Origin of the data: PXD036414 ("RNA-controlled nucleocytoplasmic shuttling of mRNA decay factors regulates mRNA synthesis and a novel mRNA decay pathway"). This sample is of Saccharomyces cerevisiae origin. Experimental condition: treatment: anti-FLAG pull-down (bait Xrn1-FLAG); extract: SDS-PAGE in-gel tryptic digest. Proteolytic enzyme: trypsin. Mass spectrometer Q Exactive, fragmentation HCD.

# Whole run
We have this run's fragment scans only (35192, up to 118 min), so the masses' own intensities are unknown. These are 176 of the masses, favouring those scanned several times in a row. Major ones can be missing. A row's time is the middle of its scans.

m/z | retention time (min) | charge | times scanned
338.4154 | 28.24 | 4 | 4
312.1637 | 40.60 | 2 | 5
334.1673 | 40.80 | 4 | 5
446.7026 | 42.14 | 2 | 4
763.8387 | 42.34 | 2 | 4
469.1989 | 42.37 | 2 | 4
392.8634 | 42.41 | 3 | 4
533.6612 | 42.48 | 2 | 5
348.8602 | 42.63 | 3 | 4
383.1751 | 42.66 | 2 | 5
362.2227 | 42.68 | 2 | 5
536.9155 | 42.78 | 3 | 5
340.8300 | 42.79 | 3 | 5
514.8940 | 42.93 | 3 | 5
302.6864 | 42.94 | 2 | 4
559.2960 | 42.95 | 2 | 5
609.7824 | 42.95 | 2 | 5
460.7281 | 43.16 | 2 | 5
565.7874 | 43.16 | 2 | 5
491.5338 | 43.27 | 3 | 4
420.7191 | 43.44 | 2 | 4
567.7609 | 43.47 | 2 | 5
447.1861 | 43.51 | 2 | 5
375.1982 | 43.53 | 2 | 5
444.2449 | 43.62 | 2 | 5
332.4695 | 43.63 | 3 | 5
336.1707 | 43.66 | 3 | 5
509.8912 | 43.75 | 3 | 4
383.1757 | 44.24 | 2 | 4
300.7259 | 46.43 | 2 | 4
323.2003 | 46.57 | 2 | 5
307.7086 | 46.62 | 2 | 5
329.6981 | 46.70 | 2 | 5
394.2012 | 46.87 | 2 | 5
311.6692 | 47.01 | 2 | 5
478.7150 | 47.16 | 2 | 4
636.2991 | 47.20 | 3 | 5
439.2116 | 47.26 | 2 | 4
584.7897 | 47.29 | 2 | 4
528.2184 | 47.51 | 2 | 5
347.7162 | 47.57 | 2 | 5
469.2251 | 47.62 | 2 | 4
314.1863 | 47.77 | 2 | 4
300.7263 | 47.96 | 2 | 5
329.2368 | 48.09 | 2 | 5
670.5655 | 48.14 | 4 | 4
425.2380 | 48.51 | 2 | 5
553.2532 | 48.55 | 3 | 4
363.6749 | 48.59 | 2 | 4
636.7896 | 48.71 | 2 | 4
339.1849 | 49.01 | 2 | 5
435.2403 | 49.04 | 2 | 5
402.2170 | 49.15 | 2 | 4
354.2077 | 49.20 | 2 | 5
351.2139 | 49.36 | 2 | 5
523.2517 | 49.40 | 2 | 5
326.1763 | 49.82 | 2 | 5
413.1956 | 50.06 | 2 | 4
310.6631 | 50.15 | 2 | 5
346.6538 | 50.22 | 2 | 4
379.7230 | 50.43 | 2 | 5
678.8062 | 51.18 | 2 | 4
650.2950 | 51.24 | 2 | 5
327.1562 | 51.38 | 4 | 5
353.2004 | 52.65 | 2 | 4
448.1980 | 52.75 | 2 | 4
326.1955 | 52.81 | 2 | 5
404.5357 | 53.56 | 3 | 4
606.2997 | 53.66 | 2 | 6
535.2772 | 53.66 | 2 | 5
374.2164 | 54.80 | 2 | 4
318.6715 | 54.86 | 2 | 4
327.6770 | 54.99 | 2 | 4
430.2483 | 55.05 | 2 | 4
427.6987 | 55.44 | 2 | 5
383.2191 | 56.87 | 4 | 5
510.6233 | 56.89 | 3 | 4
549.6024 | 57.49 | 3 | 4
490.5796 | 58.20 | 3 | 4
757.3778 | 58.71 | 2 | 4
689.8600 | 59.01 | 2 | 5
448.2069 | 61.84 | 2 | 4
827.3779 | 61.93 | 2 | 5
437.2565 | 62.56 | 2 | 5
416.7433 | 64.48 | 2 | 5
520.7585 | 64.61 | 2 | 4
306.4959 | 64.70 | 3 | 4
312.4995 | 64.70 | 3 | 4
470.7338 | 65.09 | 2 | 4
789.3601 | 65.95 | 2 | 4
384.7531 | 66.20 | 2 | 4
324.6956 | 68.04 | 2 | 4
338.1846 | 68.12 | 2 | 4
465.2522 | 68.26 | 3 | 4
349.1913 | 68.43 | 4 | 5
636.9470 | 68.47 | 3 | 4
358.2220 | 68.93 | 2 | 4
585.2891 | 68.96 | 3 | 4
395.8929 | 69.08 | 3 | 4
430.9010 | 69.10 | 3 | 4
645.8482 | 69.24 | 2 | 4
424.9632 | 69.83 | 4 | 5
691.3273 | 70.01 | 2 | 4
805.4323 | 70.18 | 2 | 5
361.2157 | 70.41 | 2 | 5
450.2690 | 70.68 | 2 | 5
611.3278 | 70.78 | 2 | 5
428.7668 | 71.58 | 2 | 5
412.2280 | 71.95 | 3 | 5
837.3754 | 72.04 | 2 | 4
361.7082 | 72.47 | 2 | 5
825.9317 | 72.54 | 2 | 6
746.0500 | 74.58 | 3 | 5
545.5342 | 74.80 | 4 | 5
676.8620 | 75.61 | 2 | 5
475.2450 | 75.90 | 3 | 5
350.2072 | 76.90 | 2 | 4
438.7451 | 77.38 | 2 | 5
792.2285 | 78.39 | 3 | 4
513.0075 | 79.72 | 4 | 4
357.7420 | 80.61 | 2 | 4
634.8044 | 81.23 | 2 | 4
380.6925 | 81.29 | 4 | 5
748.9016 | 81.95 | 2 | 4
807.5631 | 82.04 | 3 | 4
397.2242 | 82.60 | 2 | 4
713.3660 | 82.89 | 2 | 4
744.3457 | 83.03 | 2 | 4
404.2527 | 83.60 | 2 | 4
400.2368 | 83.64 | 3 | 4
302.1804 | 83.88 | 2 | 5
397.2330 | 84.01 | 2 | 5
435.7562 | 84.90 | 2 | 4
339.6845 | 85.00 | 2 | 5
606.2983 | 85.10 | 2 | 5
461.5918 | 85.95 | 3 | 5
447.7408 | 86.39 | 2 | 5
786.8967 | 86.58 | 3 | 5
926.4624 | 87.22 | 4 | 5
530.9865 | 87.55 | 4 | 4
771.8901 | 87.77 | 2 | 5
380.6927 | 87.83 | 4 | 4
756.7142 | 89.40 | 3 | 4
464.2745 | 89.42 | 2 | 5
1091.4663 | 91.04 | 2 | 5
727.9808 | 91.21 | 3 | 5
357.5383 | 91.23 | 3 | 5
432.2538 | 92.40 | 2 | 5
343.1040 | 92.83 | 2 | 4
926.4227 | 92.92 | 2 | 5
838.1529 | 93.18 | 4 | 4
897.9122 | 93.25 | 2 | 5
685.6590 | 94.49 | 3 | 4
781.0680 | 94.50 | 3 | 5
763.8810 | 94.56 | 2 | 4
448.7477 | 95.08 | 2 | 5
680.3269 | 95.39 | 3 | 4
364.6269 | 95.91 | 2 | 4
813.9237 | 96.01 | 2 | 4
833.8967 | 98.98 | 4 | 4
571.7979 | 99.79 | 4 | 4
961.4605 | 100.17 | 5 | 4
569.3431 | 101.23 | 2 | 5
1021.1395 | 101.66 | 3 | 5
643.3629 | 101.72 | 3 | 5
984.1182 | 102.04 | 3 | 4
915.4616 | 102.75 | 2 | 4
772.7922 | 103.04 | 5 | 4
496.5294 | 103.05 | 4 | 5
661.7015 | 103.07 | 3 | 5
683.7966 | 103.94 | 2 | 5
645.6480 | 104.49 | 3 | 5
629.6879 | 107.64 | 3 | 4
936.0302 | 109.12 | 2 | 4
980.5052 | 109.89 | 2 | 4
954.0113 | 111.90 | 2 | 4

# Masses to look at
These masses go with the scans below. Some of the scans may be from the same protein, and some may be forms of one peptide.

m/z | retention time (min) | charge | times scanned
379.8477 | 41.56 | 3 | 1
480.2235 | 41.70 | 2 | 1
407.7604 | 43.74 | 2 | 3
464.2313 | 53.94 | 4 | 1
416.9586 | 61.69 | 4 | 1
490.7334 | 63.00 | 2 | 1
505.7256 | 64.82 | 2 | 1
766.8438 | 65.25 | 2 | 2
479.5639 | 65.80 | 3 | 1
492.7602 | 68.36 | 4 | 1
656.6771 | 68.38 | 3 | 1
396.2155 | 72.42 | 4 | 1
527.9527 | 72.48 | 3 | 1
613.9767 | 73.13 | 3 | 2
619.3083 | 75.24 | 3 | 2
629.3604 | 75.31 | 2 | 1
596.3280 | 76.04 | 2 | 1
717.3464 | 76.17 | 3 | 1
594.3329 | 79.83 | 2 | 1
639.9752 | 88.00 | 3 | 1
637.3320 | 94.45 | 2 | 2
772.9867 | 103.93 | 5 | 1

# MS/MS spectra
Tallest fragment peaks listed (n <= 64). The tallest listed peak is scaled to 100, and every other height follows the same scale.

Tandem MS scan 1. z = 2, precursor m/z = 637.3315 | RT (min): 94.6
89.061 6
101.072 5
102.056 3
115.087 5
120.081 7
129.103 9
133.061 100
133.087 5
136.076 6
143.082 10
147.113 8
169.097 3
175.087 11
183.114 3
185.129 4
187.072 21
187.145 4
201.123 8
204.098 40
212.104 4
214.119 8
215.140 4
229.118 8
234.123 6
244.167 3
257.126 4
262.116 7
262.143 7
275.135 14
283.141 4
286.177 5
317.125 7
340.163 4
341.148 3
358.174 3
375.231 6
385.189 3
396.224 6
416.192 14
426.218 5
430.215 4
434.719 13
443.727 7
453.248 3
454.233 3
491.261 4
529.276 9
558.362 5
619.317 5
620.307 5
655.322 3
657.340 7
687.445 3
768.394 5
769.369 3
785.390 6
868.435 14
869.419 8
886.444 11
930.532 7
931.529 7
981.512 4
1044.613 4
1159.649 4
Fragment assignments:
y1+ +K	147.113
y2+ +D	262.143
b3+ +[+42.0106]-MNK	416.192
b4+ +I	529.276
b5+ +Q	657.340
b6+ +Q	785.390
y1-H2O+	129.103
y3-H2O+	358.174
imm. Q	101.072
Best match: [+42.0106]-MNKIQQINDK
Certainty: 90%

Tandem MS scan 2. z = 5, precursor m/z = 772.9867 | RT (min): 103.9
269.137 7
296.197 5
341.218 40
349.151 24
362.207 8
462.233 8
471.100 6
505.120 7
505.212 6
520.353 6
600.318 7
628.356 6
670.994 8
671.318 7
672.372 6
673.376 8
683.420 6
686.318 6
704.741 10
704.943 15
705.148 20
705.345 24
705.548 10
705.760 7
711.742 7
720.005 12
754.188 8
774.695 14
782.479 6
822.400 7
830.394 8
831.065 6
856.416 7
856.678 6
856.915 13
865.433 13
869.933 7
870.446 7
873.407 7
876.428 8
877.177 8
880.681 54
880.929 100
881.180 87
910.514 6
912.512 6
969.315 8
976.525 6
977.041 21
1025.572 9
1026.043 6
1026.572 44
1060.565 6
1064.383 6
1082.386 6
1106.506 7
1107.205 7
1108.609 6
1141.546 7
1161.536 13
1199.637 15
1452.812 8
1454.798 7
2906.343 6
Fragment assignments: none made
Best match: no peptide assigned

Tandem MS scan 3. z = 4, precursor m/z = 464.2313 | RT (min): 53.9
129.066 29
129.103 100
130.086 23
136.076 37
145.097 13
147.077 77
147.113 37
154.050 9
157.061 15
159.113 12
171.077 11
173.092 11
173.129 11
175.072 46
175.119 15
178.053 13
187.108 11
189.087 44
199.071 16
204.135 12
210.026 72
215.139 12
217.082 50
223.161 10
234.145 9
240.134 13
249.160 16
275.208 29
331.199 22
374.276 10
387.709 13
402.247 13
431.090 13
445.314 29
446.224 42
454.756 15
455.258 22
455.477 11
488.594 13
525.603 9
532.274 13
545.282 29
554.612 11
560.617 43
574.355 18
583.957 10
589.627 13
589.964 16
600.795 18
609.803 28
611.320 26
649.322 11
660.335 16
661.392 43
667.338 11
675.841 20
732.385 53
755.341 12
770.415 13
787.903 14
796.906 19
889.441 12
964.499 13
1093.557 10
Fragment assignments:
y1+ +K	147.113
y2+ +K	275.208
y3+ +V	374.276
y4+ +A	445.314
y4++	223.161
y5+ +E	574.355
y6+ +S	661.392
y6++	331.199
y9+ +SSE	964.499
y11++ +KE	611.320
y12++ +E	675.841
y13++ +L	732.385
y13+++	488.594
y14++ +E	796.906
y15+++ +S	560.617
y16+++ +S	589.627
b2+ +SS	175.072
y1-H2O+	129.103
y1-NH3+	130.086
y14-H2O++	787.903
b2-H2O+	157.061
a2+	147.077
internal SE-CO	189.087
internal SE-H2O	199.071
internal SE	217.082
y16+++ 13C	589.964
Best match: SSSELEKESSESEAVKK
Certainty: 99%

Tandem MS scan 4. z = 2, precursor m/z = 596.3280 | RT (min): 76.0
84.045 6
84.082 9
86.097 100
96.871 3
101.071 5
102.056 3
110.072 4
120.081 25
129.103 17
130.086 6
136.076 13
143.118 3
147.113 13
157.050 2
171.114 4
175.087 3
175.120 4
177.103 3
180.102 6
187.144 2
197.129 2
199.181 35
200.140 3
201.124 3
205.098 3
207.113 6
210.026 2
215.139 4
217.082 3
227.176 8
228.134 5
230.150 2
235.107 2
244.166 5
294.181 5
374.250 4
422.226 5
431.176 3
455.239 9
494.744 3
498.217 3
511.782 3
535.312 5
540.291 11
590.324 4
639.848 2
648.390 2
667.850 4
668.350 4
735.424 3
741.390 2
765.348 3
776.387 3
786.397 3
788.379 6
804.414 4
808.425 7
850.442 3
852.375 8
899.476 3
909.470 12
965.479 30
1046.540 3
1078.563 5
Fragment assignments:
y1+ +K	147.113
y4+ +STS	422.226
y5+ +I	535.312
y6+ +I	648.390
y7+ +S	735.424
y8+ +D	850.442
y9+ +D	965.479
y10+ +I	1078.563
b2+ +II	227.176
y1-H2O+	129.103
y1-NH3+	130.086
a2+	199.181
internal SI	201.124
internal IDDS	431.176
imm. K-NH3	84.082
imm. L/I	86.097
Best match: IIDDSIISTSK
Certainty: 99%

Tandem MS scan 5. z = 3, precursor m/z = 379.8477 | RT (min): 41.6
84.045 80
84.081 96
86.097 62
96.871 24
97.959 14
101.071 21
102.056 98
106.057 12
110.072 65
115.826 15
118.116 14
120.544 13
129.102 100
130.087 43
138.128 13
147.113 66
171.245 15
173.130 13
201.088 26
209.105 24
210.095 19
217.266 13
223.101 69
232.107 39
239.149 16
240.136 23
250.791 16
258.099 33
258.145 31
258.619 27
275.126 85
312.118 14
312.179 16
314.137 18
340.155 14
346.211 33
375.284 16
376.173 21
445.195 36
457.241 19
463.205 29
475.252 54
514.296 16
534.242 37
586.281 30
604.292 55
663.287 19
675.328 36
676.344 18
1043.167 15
Fragment assignments:
y1+ +K	147.113
y3+ +AQ	346.211
y4+ +E	475.252
y5+ +E	604.292
y6+ +A	675.328
b2+ +HH	275.126
b3+ +T	376.173
b4+ +S	463.205
b4++	232.107
b5+ +A	534.242
b6+ +E	663.287
y1-H2O+	129.102
y1-NH3+	130.087
y2-NH3+	258.145
y4-H2O+	457.241
y5-H2O+	586.281
b4-H2O+	445.195
b4-H2O++	223.101
b5-H2O++	258.619
internal AE	201.088
imm. E-H2O	84.045
imm. K-NH3	84.081
imm. Q	101.071
imm. E	102.056
imm. H	110.072
Best match: HHTSAEEAQK
Certainty: 99%

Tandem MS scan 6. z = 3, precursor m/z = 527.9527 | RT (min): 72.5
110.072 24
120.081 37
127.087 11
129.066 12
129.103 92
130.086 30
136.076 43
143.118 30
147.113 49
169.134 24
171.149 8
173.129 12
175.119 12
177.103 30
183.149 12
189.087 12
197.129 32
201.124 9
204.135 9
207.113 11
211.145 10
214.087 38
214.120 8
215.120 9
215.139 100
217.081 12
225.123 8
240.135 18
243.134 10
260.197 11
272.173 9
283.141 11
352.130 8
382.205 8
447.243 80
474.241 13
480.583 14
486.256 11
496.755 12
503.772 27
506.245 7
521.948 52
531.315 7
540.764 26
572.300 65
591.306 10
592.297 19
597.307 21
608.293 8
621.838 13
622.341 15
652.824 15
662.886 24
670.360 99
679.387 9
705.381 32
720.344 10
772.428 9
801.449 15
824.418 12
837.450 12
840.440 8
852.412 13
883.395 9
Fragment assignments:
y1+ +K	147.113
y2+ +L	260.197
y3++ +F	204.135
y8++	503.772
y9++ +H	572.300
y10++ +V	621.838
y11++ +P	670.360
y11+++	447.243
b2+ +EL	243.134
y1-H2O+	129.103
y1-NH3+	130.086
b2-H2O+	225.123
b11-H2O++	652.824
a2+	215.139
parent-H2O+++	521.948
imm. H	110.072
imm. F	120.081
y10++ 13C	622.341
Best match: ELPVHAQRDEFLK
Certainty: 99%

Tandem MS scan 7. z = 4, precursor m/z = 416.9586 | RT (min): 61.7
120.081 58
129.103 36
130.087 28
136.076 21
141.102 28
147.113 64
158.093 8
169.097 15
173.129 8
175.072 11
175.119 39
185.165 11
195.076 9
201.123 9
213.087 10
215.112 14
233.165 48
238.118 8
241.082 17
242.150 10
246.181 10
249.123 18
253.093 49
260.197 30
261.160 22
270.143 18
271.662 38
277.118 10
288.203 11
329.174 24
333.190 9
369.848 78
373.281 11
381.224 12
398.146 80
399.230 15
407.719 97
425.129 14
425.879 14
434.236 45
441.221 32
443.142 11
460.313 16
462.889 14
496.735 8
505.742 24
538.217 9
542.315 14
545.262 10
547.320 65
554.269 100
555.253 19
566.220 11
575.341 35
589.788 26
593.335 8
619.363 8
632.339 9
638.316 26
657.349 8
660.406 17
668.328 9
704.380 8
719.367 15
Fragment assignments:
y1+ +R	175.119
y5+	542.315
y5++	271.662
y6+ +N[+0.9840]	657.349
y6++	329.174
y8++ +SH	441.221
y9++ +E	505.742
y10++ +P	554.269
y10+++	369.848
y11++ +A	589.788
y12++ +P	638.316
y12+++	425.879
b2+ +IF	261.160
y1-NH3+	158.093
y2-NH3+	215.112
y9-H2O++	496.735
y10-H2O++	545.262
a2+	233.165
internal PESHN[+0.9840]	566.220
imm. F	120.081
Best match: IFEPAPESHN[+0.9840]GRPGR
Certainty: 99%

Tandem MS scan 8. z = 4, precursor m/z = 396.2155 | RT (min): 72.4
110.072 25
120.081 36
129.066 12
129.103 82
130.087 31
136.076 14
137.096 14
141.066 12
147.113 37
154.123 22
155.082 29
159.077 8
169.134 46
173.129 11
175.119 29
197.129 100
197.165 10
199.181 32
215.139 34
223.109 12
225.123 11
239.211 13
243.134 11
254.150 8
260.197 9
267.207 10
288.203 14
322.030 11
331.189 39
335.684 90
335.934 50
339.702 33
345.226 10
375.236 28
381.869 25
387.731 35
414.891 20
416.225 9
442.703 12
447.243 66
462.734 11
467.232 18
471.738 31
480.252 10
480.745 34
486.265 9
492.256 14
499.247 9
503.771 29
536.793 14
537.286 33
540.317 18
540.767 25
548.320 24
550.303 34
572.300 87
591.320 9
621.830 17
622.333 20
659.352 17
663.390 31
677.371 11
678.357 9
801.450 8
The same neutral mass as scan 6, at another charge and at about the same time. Recurring here: scan 6's b2+, y1+, y2+, y8++, y9++, y10++ and y11+++.
Fragment assignments:
y1+ +K	147.113
y2+ +L	260.197
y8++	503.771
y9++ +H	572.300
y9+++	381.869
y10++ +V	621.830
y10+++	414.891
y11+++ +P	447.243
y11++++	335.684
b2+ +EL	243.134
y1-H2O+	129.103
y1-NH3+	130.087
b2-H2O+	225.123
a2+	215.139
imm. H	110.072
imm. F	120.081
y11++++ 13C	335.934
y10++ 13C	622.333
Best match: ELPVHAQRDEFLK
Certainty: 99%

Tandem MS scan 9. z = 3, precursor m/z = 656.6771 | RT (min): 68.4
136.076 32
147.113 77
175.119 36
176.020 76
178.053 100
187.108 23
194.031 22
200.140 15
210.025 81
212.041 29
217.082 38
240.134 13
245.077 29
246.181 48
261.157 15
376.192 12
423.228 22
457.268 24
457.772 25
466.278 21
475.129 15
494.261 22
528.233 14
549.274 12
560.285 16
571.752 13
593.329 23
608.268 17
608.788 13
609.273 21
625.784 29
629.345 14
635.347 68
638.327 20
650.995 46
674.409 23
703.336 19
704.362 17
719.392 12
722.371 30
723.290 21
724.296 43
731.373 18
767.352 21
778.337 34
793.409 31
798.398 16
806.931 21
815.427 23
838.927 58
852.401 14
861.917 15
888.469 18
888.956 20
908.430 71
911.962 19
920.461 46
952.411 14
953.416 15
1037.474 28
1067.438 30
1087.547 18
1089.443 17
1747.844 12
Fragment assignments:
y1+ +K	147.113
y2+ +V	246.181
y6+	674.409
y8++ +EK	466.278
y15++	838.927
y16++ +Y	920.461
b9+	1037.474
b15++	861.917
y8-H2O++	457.268
y15-CH4SO++	806.931
y16-CH4SO++	888.469
parent-CH4SO+++	635.347
parent-NH3+++	650.995
imm. Y	136.076
y8-H2O++ 13C	457.772
Best match: KYGLNQM[+15.9949]ADEKESLVVK
Certainty: 90%

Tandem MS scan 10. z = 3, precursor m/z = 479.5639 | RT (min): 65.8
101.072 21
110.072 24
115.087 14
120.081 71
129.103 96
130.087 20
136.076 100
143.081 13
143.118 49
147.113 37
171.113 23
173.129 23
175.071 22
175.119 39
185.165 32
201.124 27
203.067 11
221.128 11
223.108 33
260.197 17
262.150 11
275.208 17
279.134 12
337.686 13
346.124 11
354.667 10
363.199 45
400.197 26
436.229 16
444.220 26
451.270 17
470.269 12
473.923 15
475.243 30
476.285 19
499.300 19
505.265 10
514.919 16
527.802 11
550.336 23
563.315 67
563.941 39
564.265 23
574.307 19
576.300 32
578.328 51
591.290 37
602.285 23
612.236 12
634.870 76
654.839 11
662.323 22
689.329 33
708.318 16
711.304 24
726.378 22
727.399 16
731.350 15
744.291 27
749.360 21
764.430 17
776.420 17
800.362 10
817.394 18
Fragment assignments:
y1+ +R	175.119
y2+ +S	262.150
y3+ +T	363.199
y4+ +I	476.285
y5+ +S	563.315
y6+ +Y	726.378
b2+ +DS	203.067
b6+	612.236
b7+ +V	711.304
a2+	175.071
imm. H	110.072
imm. Y	136.076
Best match: DSTGHNVYSITSR
Certainty: 99%

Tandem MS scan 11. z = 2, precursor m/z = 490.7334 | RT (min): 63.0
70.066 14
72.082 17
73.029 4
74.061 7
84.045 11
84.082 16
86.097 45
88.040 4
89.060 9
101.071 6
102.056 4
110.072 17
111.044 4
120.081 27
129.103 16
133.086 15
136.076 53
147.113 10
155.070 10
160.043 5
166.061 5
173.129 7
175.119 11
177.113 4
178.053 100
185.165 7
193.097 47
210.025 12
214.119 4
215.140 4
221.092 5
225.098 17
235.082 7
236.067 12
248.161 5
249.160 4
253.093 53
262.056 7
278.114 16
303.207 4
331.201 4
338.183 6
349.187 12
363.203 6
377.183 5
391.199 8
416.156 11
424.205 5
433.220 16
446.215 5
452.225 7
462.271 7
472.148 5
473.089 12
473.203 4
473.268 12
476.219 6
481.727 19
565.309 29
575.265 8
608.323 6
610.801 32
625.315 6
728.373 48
Fragment assignments:
y1+ +R	175.119
y2+ +Y	338.183
y3+ +N	452.225
y4+ +L	565.309
y5+ +Y	728.373
y6++ +H	433.220
b2+ +DH	253.093
b3+ +Y	416.156
b2-H2O+	235.082
a1+	88.040
a2+	225.098
parent-H2O++	481.727
internal YLN	391.199
imm. L/I	86.097
imm. H	110.072
imm. Y	136.076
Best match: DHYLNYR
Certainty: 99%

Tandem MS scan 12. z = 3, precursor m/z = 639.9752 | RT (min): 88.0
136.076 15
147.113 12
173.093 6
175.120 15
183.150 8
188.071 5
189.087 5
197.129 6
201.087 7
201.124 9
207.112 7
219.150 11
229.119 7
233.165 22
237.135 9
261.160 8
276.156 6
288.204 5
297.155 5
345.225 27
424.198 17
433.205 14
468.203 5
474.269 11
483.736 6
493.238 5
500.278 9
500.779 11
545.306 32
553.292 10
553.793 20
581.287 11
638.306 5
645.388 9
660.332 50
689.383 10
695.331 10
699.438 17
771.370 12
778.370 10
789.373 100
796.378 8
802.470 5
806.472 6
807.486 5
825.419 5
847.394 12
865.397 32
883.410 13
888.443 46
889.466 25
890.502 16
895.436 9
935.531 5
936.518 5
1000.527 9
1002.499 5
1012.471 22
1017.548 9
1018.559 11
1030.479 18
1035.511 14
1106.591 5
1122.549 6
Fragment assignments:
y1+ +R	175.120
y2+ +L	288.204
y3+ +G	345.225
y4+ +E	474.269
y5+ +A	545.306
y6+ +D	660.332
y7+ +E	789.373
y8+ +V	888.443
y9+ +F	1035.511
y10+ +S	1122.549
b2+ +VH	237.135
b4+ +AC[+57.0215]	468.203
b5+ +I	581.287
b6+ +G	638.306
b7+ +G	695.331
b8+ +T	796.378
b9+ +S	883.410
b10+ +F	1030.479
y7-H2O+	771.370
b8-H2O+	778.370
b9-H2O+	865.397
b9-H2O++	433.205
b10-H2O+	1012.471
a5+	553.292
internal AE-CO	173.093
internal TS	189.087
internal AE	201.087
internal VE-CO	201.124
internal VE	229.119
Best match: VHAC[+57.0215]IGGTSFVEDAEGLR
Certainty: 99%

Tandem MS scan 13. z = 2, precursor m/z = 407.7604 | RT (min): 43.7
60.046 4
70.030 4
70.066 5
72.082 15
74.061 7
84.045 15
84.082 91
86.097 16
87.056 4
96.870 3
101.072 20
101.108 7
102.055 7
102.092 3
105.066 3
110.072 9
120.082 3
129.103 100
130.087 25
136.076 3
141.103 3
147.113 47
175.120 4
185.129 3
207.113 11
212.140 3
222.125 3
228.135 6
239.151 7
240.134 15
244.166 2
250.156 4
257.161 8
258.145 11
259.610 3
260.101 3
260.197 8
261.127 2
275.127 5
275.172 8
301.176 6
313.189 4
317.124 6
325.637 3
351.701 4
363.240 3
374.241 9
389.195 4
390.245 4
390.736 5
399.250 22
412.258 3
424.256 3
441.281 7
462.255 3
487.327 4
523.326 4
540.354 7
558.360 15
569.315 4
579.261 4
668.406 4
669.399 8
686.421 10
Fragment assignments:
y1+ +K	147.113
y2+ +Q	275.172
y3+ +V	374.241
y4+ +I	487.327
y4++	244.166
y5+ +A	558.360
y6+ +Q	686.421
b2+ +KQ	257.161
b4+ +AI	441.281
b5+ +V	540.354
b6+ +Q	668.406
y1-H2O+	129.103
y1-NH3+	130.087
y2-NH3+	258.145
y6-NH3+	669.399
b2-H2O+	239.151
b2-NH3+	240.134
b4-NH3+	424.256
b4-H2O++	212.140
b5-NH3+	523.326
a1+	101.108
parent-NH3++	399.250
internal QAI	313.189
internal QAIV	412.258
imm. V	72.082
imm. Q-NH3	84.045
imm. K-NH3	84.082
imm. L/I	86.097
imm. Q	101.072
Best match: KQAIVQK
Certainty: 99%

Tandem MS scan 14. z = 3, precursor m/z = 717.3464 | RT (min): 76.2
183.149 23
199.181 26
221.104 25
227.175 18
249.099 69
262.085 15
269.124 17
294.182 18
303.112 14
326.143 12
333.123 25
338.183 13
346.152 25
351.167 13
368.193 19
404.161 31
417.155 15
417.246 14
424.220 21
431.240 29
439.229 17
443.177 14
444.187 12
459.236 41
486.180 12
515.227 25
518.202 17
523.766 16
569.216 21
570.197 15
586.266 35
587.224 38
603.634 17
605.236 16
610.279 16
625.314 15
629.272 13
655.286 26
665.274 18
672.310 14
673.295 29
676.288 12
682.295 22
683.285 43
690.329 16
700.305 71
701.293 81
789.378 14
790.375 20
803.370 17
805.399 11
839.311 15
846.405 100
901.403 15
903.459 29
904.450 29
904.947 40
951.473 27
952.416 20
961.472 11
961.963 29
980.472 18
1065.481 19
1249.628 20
Fragment assignments:
y2+ +FK	294.182
y7+	803.370
y11+	1249.628
y11++	625.314
y15++	846.405
y17++ +PL	951.473
b2+ +[-17.0265]-QH	249.099
b3+ +P	346.152
b4+ +L	459.236
b8+	901.403
a2+	221.104
a4+	431.240
internal PSEE	443.177
Best match: [-17.0265]-QHPLPSEEPLVHHDAGEFK
Certainty: 90%

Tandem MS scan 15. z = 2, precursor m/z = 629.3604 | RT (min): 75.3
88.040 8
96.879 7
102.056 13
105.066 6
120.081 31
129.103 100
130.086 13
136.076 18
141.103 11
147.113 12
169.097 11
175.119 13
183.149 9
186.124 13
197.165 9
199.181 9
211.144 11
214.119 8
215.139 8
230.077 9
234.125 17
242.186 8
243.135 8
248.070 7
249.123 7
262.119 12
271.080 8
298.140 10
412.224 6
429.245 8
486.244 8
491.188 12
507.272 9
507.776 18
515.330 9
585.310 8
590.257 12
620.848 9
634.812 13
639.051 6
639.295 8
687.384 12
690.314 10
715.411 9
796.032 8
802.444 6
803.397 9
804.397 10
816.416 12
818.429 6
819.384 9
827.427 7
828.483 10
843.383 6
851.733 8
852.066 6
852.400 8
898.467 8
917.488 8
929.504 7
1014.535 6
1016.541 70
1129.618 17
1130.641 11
Fragment assignments:
y1+ +R	175.119
y4+ +QLV	515.330
y6+ +GD	687.384
y7+ +E	816.416
y8+ +L	929.504
y9+ +S	1016.541
y10+ +I	1129.618
b2+ +KI	242.186
parent-NH3++	620.848
imm. D	88.040
imm. E	102.056
Best match: KISLEGDQLVR
Certainty: 99%

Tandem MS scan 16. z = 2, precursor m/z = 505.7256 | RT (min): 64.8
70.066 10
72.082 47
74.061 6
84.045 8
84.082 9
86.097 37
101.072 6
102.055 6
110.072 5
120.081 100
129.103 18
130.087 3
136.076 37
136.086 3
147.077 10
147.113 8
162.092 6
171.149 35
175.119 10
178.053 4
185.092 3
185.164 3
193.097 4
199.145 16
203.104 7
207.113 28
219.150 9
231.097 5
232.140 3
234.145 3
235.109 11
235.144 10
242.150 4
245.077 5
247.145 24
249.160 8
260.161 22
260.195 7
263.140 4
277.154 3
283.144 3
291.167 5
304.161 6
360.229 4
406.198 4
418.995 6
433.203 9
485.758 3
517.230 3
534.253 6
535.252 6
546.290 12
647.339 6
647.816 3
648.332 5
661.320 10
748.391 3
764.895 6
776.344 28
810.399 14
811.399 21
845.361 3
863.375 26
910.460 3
Fragment assignments:
y1+ +R	175.119
y2+ +E	304.161
y3+ +E	433.203
y4+ +I	546.290
y5+ +D	661.320
y6+ +D	776.344
y7+ +S	863.375
b2+ +FS	235.109
y7-H2O+	845.361
a2+	207.113
imm. E-H2O	84.045
imm. L/I	86.097
imm. E	102.055
imm. F	120.081
Best match: FSDDIEER
Certainty: 99%
Apparently also in the isolation window: VVYIQDSGK, 2+, precursor 504.77. Ions: y1+ 147.113, b2+ 199.145, y3+ 291.167, y4+ 406.198, y5+ 534.253, y6+ 647.339, y7+ 810.399

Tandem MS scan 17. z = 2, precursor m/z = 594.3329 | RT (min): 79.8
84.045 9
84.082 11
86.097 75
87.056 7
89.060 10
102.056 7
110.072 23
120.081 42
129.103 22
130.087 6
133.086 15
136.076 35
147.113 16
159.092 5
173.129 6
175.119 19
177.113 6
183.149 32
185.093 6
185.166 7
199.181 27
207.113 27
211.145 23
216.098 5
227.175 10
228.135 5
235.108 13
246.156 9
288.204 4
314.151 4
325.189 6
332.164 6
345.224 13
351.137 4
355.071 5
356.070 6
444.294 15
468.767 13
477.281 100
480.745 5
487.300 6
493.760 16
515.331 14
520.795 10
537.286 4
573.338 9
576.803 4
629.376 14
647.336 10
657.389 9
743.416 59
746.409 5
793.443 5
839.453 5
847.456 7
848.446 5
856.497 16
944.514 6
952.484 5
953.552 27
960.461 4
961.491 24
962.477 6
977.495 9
Fragment assignments:
y1+ +R	175.119
y2+ +A	246.156
y3+ +V	345.224
y4+ +V	444.294
y5+ +A	515.331
y6+ +N	629.376
y7+ +N	743.416
y8+ +L	856.497
y9+ +P	953.552
y9++	477.281
y10++ +S	520.795
b2+ +FS	235.108
b3+ +P	332.164
y9-NH3++	468.767
b3-H2O+	314.151
a2+	207.113
internal PL-CO	183.149
internal SP	185.093
internal PL	211.145
internal LN	228.135
internal PLN	325.189
imm. L/I	86.097
imm. N	87.056
imm. F	120.081
Best match: FSPLNNAVVAR
Certainty: 99%

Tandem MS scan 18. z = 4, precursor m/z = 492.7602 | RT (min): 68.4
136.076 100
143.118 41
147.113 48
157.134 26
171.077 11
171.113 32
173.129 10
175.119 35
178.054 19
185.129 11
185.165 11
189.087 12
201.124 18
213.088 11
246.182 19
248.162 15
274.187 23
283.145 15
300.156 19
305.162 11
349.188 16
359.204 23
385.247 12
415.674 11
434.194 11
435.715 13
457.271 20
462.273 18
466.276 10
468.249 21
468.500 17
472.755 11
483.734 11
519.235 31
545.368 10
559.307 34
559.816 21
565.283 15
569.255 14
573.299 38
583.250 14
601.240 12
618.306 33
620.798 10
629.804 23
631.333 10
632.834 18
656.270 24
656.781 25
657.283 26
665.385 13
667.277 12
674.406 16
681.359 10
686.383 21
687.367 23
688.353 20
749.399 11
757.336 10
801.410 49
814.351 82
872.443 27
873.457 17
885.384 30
The same neutral mass as scan 9, at another charge and at about the same time. The peaks in common include scan 9's y1+, y2+, y6+ and y8++.
Fragment assignments:
y1+ +K	147.113
y2+ +V	246.182
y3++ +V	173.129
y5+ +SL	545.368
y6+ +E	674.406
y8++ +EK	466.276
y10++ +AD	559.307
y11++ +M[+15.9949]	632.834
b3+ +KYG	349.188
b4+ +L	462.273
b9++	519.235
y8-H2O++	457.271
y12-NH3++	688.353
y14-H2O++	801.410
imm. Y	136.076
Best match: KYGLNQM[+15.9949]ADEKESLVVK
Certainty: 99%
Apparently also in the isolation window: IADISPDVR, 2+, precursor 493.27. Ions: y1+ 175.119, b2+ 185.129, y2+ 274.187, b3+ 300.156, y5+ 573.299, y6+ 686.383, y8+ 872.443

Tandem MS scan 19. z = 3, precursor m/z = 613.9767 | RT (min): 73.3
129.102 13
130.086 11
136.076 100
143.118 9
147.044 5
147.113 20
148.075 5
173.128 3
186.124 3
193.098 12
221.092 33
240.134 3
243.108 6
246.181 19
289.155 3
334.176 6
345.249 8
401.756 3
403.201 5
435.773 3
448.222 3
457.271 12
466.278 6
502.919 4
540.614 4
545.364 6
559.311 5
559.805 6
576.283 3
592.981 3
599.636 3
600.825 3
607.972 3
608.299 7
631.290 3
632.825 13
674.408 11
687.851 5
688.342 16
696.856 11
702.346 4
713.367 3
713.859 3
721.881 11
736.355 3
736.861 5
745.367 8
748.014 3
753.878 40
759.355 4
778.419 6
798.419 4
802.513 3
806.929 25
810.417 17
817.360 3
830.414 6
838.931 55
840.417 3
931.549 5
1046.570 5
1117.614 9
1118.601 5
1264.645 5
Relative to scan 9, the neutral mass is about 128.10 Da lighter. The peaks in common include scan 9's y1+, y2+, y6+, y8++ and y15++.
Fragment assignments:
y1+ +K	147.113
y2+ +V	246.181
y3+ +V	345.249
y3++	173.128
y5+ +SL	545.364
y6+ +E	674.408
y7+ +K	802.513
y7++	401.756
y8+ +E	931.549
y8++	466.278
y9+ +D	1046.570
y10+ +A	1117.614
y10++	559.311
y11+ +M[+15.9949]	1264.645
y11++	632.825
y12++ +Q	696.856
y13++ +N	753.878
y13+++	502.919
y14++ +L	810.417
y14+++	540.614
y15++ +G	838.931
b2+ +YG	221.092
b3+ +L	334.176
b4+ +N	448.222
b5+ +Q	576.283
y1-H2O+	129.102
y1-NH3+	130.086
y8-H2O++	457.271
y11-CH4SO++	600.825
y12-H2O++	687.851
y12-NH3++	688.342
y13-CH4SO++	721.881
y13-NH3++	745.367
y14-CH4SO++	778.419
y15-CH4SO++	806.929
y15-NH3++	830.414
a2+	193.098
parent-H2O+++	607.972
parent-NH3+++	608.299
internal NQ	243.108
imm. Y	136.076
Best match: YGLNQM[+15.9949]ADEKESLVVK
Certainty: 99%

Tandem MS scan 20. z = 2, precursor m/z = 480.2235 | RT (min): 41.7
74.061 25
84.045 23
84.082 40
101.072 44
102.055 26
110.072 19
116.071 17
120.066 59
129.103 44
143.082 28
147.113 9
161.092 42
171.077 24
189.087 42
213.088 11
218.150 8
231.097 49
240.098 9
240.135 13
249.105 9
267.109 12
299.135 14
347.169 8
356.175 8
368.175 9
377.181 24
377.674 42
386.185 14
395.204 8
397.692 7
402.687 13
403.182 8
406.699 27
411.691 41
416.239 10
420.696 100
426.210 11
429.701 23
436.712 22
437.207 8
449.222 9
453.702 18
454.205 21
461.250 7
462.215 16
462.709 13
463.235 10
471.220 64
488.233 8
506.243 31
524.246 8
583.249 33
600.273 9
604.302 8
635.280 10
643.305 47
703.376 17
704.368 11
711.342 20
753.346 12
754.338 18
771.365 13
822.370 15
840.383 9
Fragment assignments:
y1+ +T	120.066
y4+ +EKE	506.243
y5+ +H	643.305
y6+ +Q	771.365
y6++	386.185
y7++ +T	436.712
b2+ +ST	189.087
b4+ +QH	454.205
b5+ +E	583.249
b6+ +K	711.342
b6++	356.175
b7+ +E	840.383
b7++	420.696
y1-H2O+	102.055
y2-H2O+	231.097
y4-H2O+	488.233
y6-H2O+	753.346
y6-NH3+	754.338
y6-H2O++	377.181
y6-NH3++	377.674
b2-H2O+	171.077
b3-H2O+	299.135
b6-H2O++	347.169
b7-H2O+	822.370
b7-H2O++	411.691
a2+	161.092
a4+	426.210
parent-H2O++	471.220
internal HE	267.109
internal HEK	395.204
internal HEKE	524.246
imm. T	74.061
imm. E-H2O	84.045
imm. K-NH3	84.082
imm. Q	101.072
imm. H	110.072
Best match: STQHEKET
Certainty: 99%

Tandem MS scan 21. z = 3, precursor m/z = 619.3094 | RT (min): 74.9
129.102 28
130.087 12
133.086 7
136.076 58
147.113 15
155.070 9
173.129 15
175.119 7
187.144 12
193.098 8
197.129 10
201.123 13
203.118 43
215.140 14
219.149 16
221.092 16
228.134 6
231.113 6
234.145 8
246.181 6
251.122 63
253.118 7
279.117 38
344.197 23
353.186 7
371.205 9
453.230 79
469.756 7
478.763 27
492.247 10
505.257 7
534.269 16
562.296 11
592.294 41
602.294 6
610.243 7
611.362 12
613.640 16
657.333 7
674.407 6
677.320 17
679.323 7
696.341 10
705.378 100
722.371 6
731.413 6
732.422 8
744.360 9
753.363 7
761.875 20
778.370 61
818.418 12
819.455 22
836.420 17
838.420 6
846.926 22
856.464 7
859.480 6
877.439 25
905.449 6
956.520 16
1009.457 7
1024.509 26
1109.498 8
Fragment assignments:
y1+ +K	147.113
y2+ +V	246.181
y3++ +V	173.129
y6+ +ESL	674.407
y13++	761.875
y14++ +L	818.418
y15++ +G	846.926
b2+ +YG	221.092
y1-H2O+	129.102
y1-NH3+	130.087
y12-NH3++	696.341
y13-NH3++	753.363
y15-NH3++	838.420
a2+	193.098
parent-NH3+++	613.640
imm. Y	136.076
Best match: YGLNQM[+31.9898]ADEKESLVVK
Certainty: 40%

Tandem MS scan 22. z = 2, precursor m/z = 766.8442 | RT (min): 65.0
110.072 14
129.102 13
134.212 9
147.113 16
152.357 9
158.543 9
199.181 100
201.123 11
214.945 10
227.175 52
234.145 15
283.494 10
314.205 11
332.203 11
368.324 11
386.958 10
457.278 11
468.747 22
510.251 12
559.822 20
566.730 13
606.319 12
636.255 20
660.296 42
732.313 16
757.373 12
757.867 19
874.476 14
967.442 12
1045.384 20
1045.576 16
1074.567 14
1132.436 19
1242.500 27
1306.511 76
Fragment assignments:
y1+ +K	147.113
y2+ +S	234.145
y4+ +EF	510.251
y10+	1132.436
y10++	566.730
y12+ +SS	1306.511
b2+ +II	227.175
b3+ +S	314.205
y1-H2O+	129.102
a2+	199.181
internal IS	201.123
Best match: IISSSGM[+15.9949]DESEFSK
Certainty: 90%

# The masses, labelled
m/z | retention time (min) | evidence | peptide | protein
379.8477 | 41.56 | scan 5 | HHTSAEEAQK | PRP43
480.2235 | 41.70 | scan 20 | STQHEKET | PMA1
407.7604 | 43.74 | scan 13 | KQAIVQK | PMA1 (or a close relative)
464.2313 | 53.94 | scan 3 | SSSELEKESSESEAVKK | CIC1
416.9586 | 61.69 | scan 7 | IFEPAPESHN[+0.9840]GRPGR | PRP43
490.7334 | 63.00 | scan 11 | DHYLNYR | PRP43
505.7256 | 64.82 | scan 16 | FSDDIEER | SEY1
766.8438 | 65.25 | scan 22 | IISSSGM[+15.9949]DESEFSK | AEP2
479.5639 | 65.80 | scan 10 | DSTGHNVYSITSR | AKR1
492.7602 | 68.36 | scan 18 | KYGLNQM[+15.9949]ADEKESLVVK | PMA1
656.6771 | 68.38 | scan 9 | KYGLNQM[+15.9949]ADEKESLVVK | PMA1
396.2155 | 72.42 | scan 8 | ELPVHAQRDEFLK | PRP43
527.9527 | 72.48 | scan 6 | ELPVHAQRDEFLK | PRP43
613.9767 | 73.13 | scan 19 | YGLNQM[+15.9949]ADEKESLVVK | PMA1
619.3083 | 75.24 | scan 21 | YGLNQM[+31.9898]ADEKESLVVK (only a guess) | PMA1, if the peptide is right
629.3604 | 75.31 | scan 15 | KISLEGDQLVR | PRP43
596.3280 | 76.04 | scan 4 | IIDDSIISTSK | VTC5
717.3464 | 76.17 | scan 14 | [-17.0265]-QHPLPSEEPLVHHDAGEFK | PRP43
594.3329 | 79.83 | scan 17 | FSPLNNAVVAR | AKR1
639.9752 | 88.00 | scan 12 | VHAC[+57.0215]IGGTSFVEDAEGLR | TIF1
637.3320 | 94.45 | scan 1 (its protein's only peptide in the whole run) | [+42.0106]-MNKIQQINDK | IST3 (rests on one peptide)
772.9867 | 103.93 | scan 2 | unknown | -

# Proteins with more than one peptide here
- Scans 5, 6, 7, 8, 11, 14 and 15: 6 peptides of Pre-mRNA-splicing factor ATP-dependent RNA helicase PRP43 (PRP43, P53131). These scans cover residues 33-51, 56-65, 92-104, 322-332, 356-370 and 605-611 of its 767 residues.
- Scans 9, 13, 18, 19 and 20: 4 peptides of Plasma membrane ATPase 1 (PMA1, P05030). These scans cover residues 99-115, 356-362 and 911-918 of its 918 residues. 1 of the peptides could also come from a close relative. Scan 21 may belong here too.
- Scans 10 and 17: 2 peptides of Palmitoyltransferase AKR1 (AKR1, P39010). These scans cover residues 485-495 and 688-700 of its 764 residues.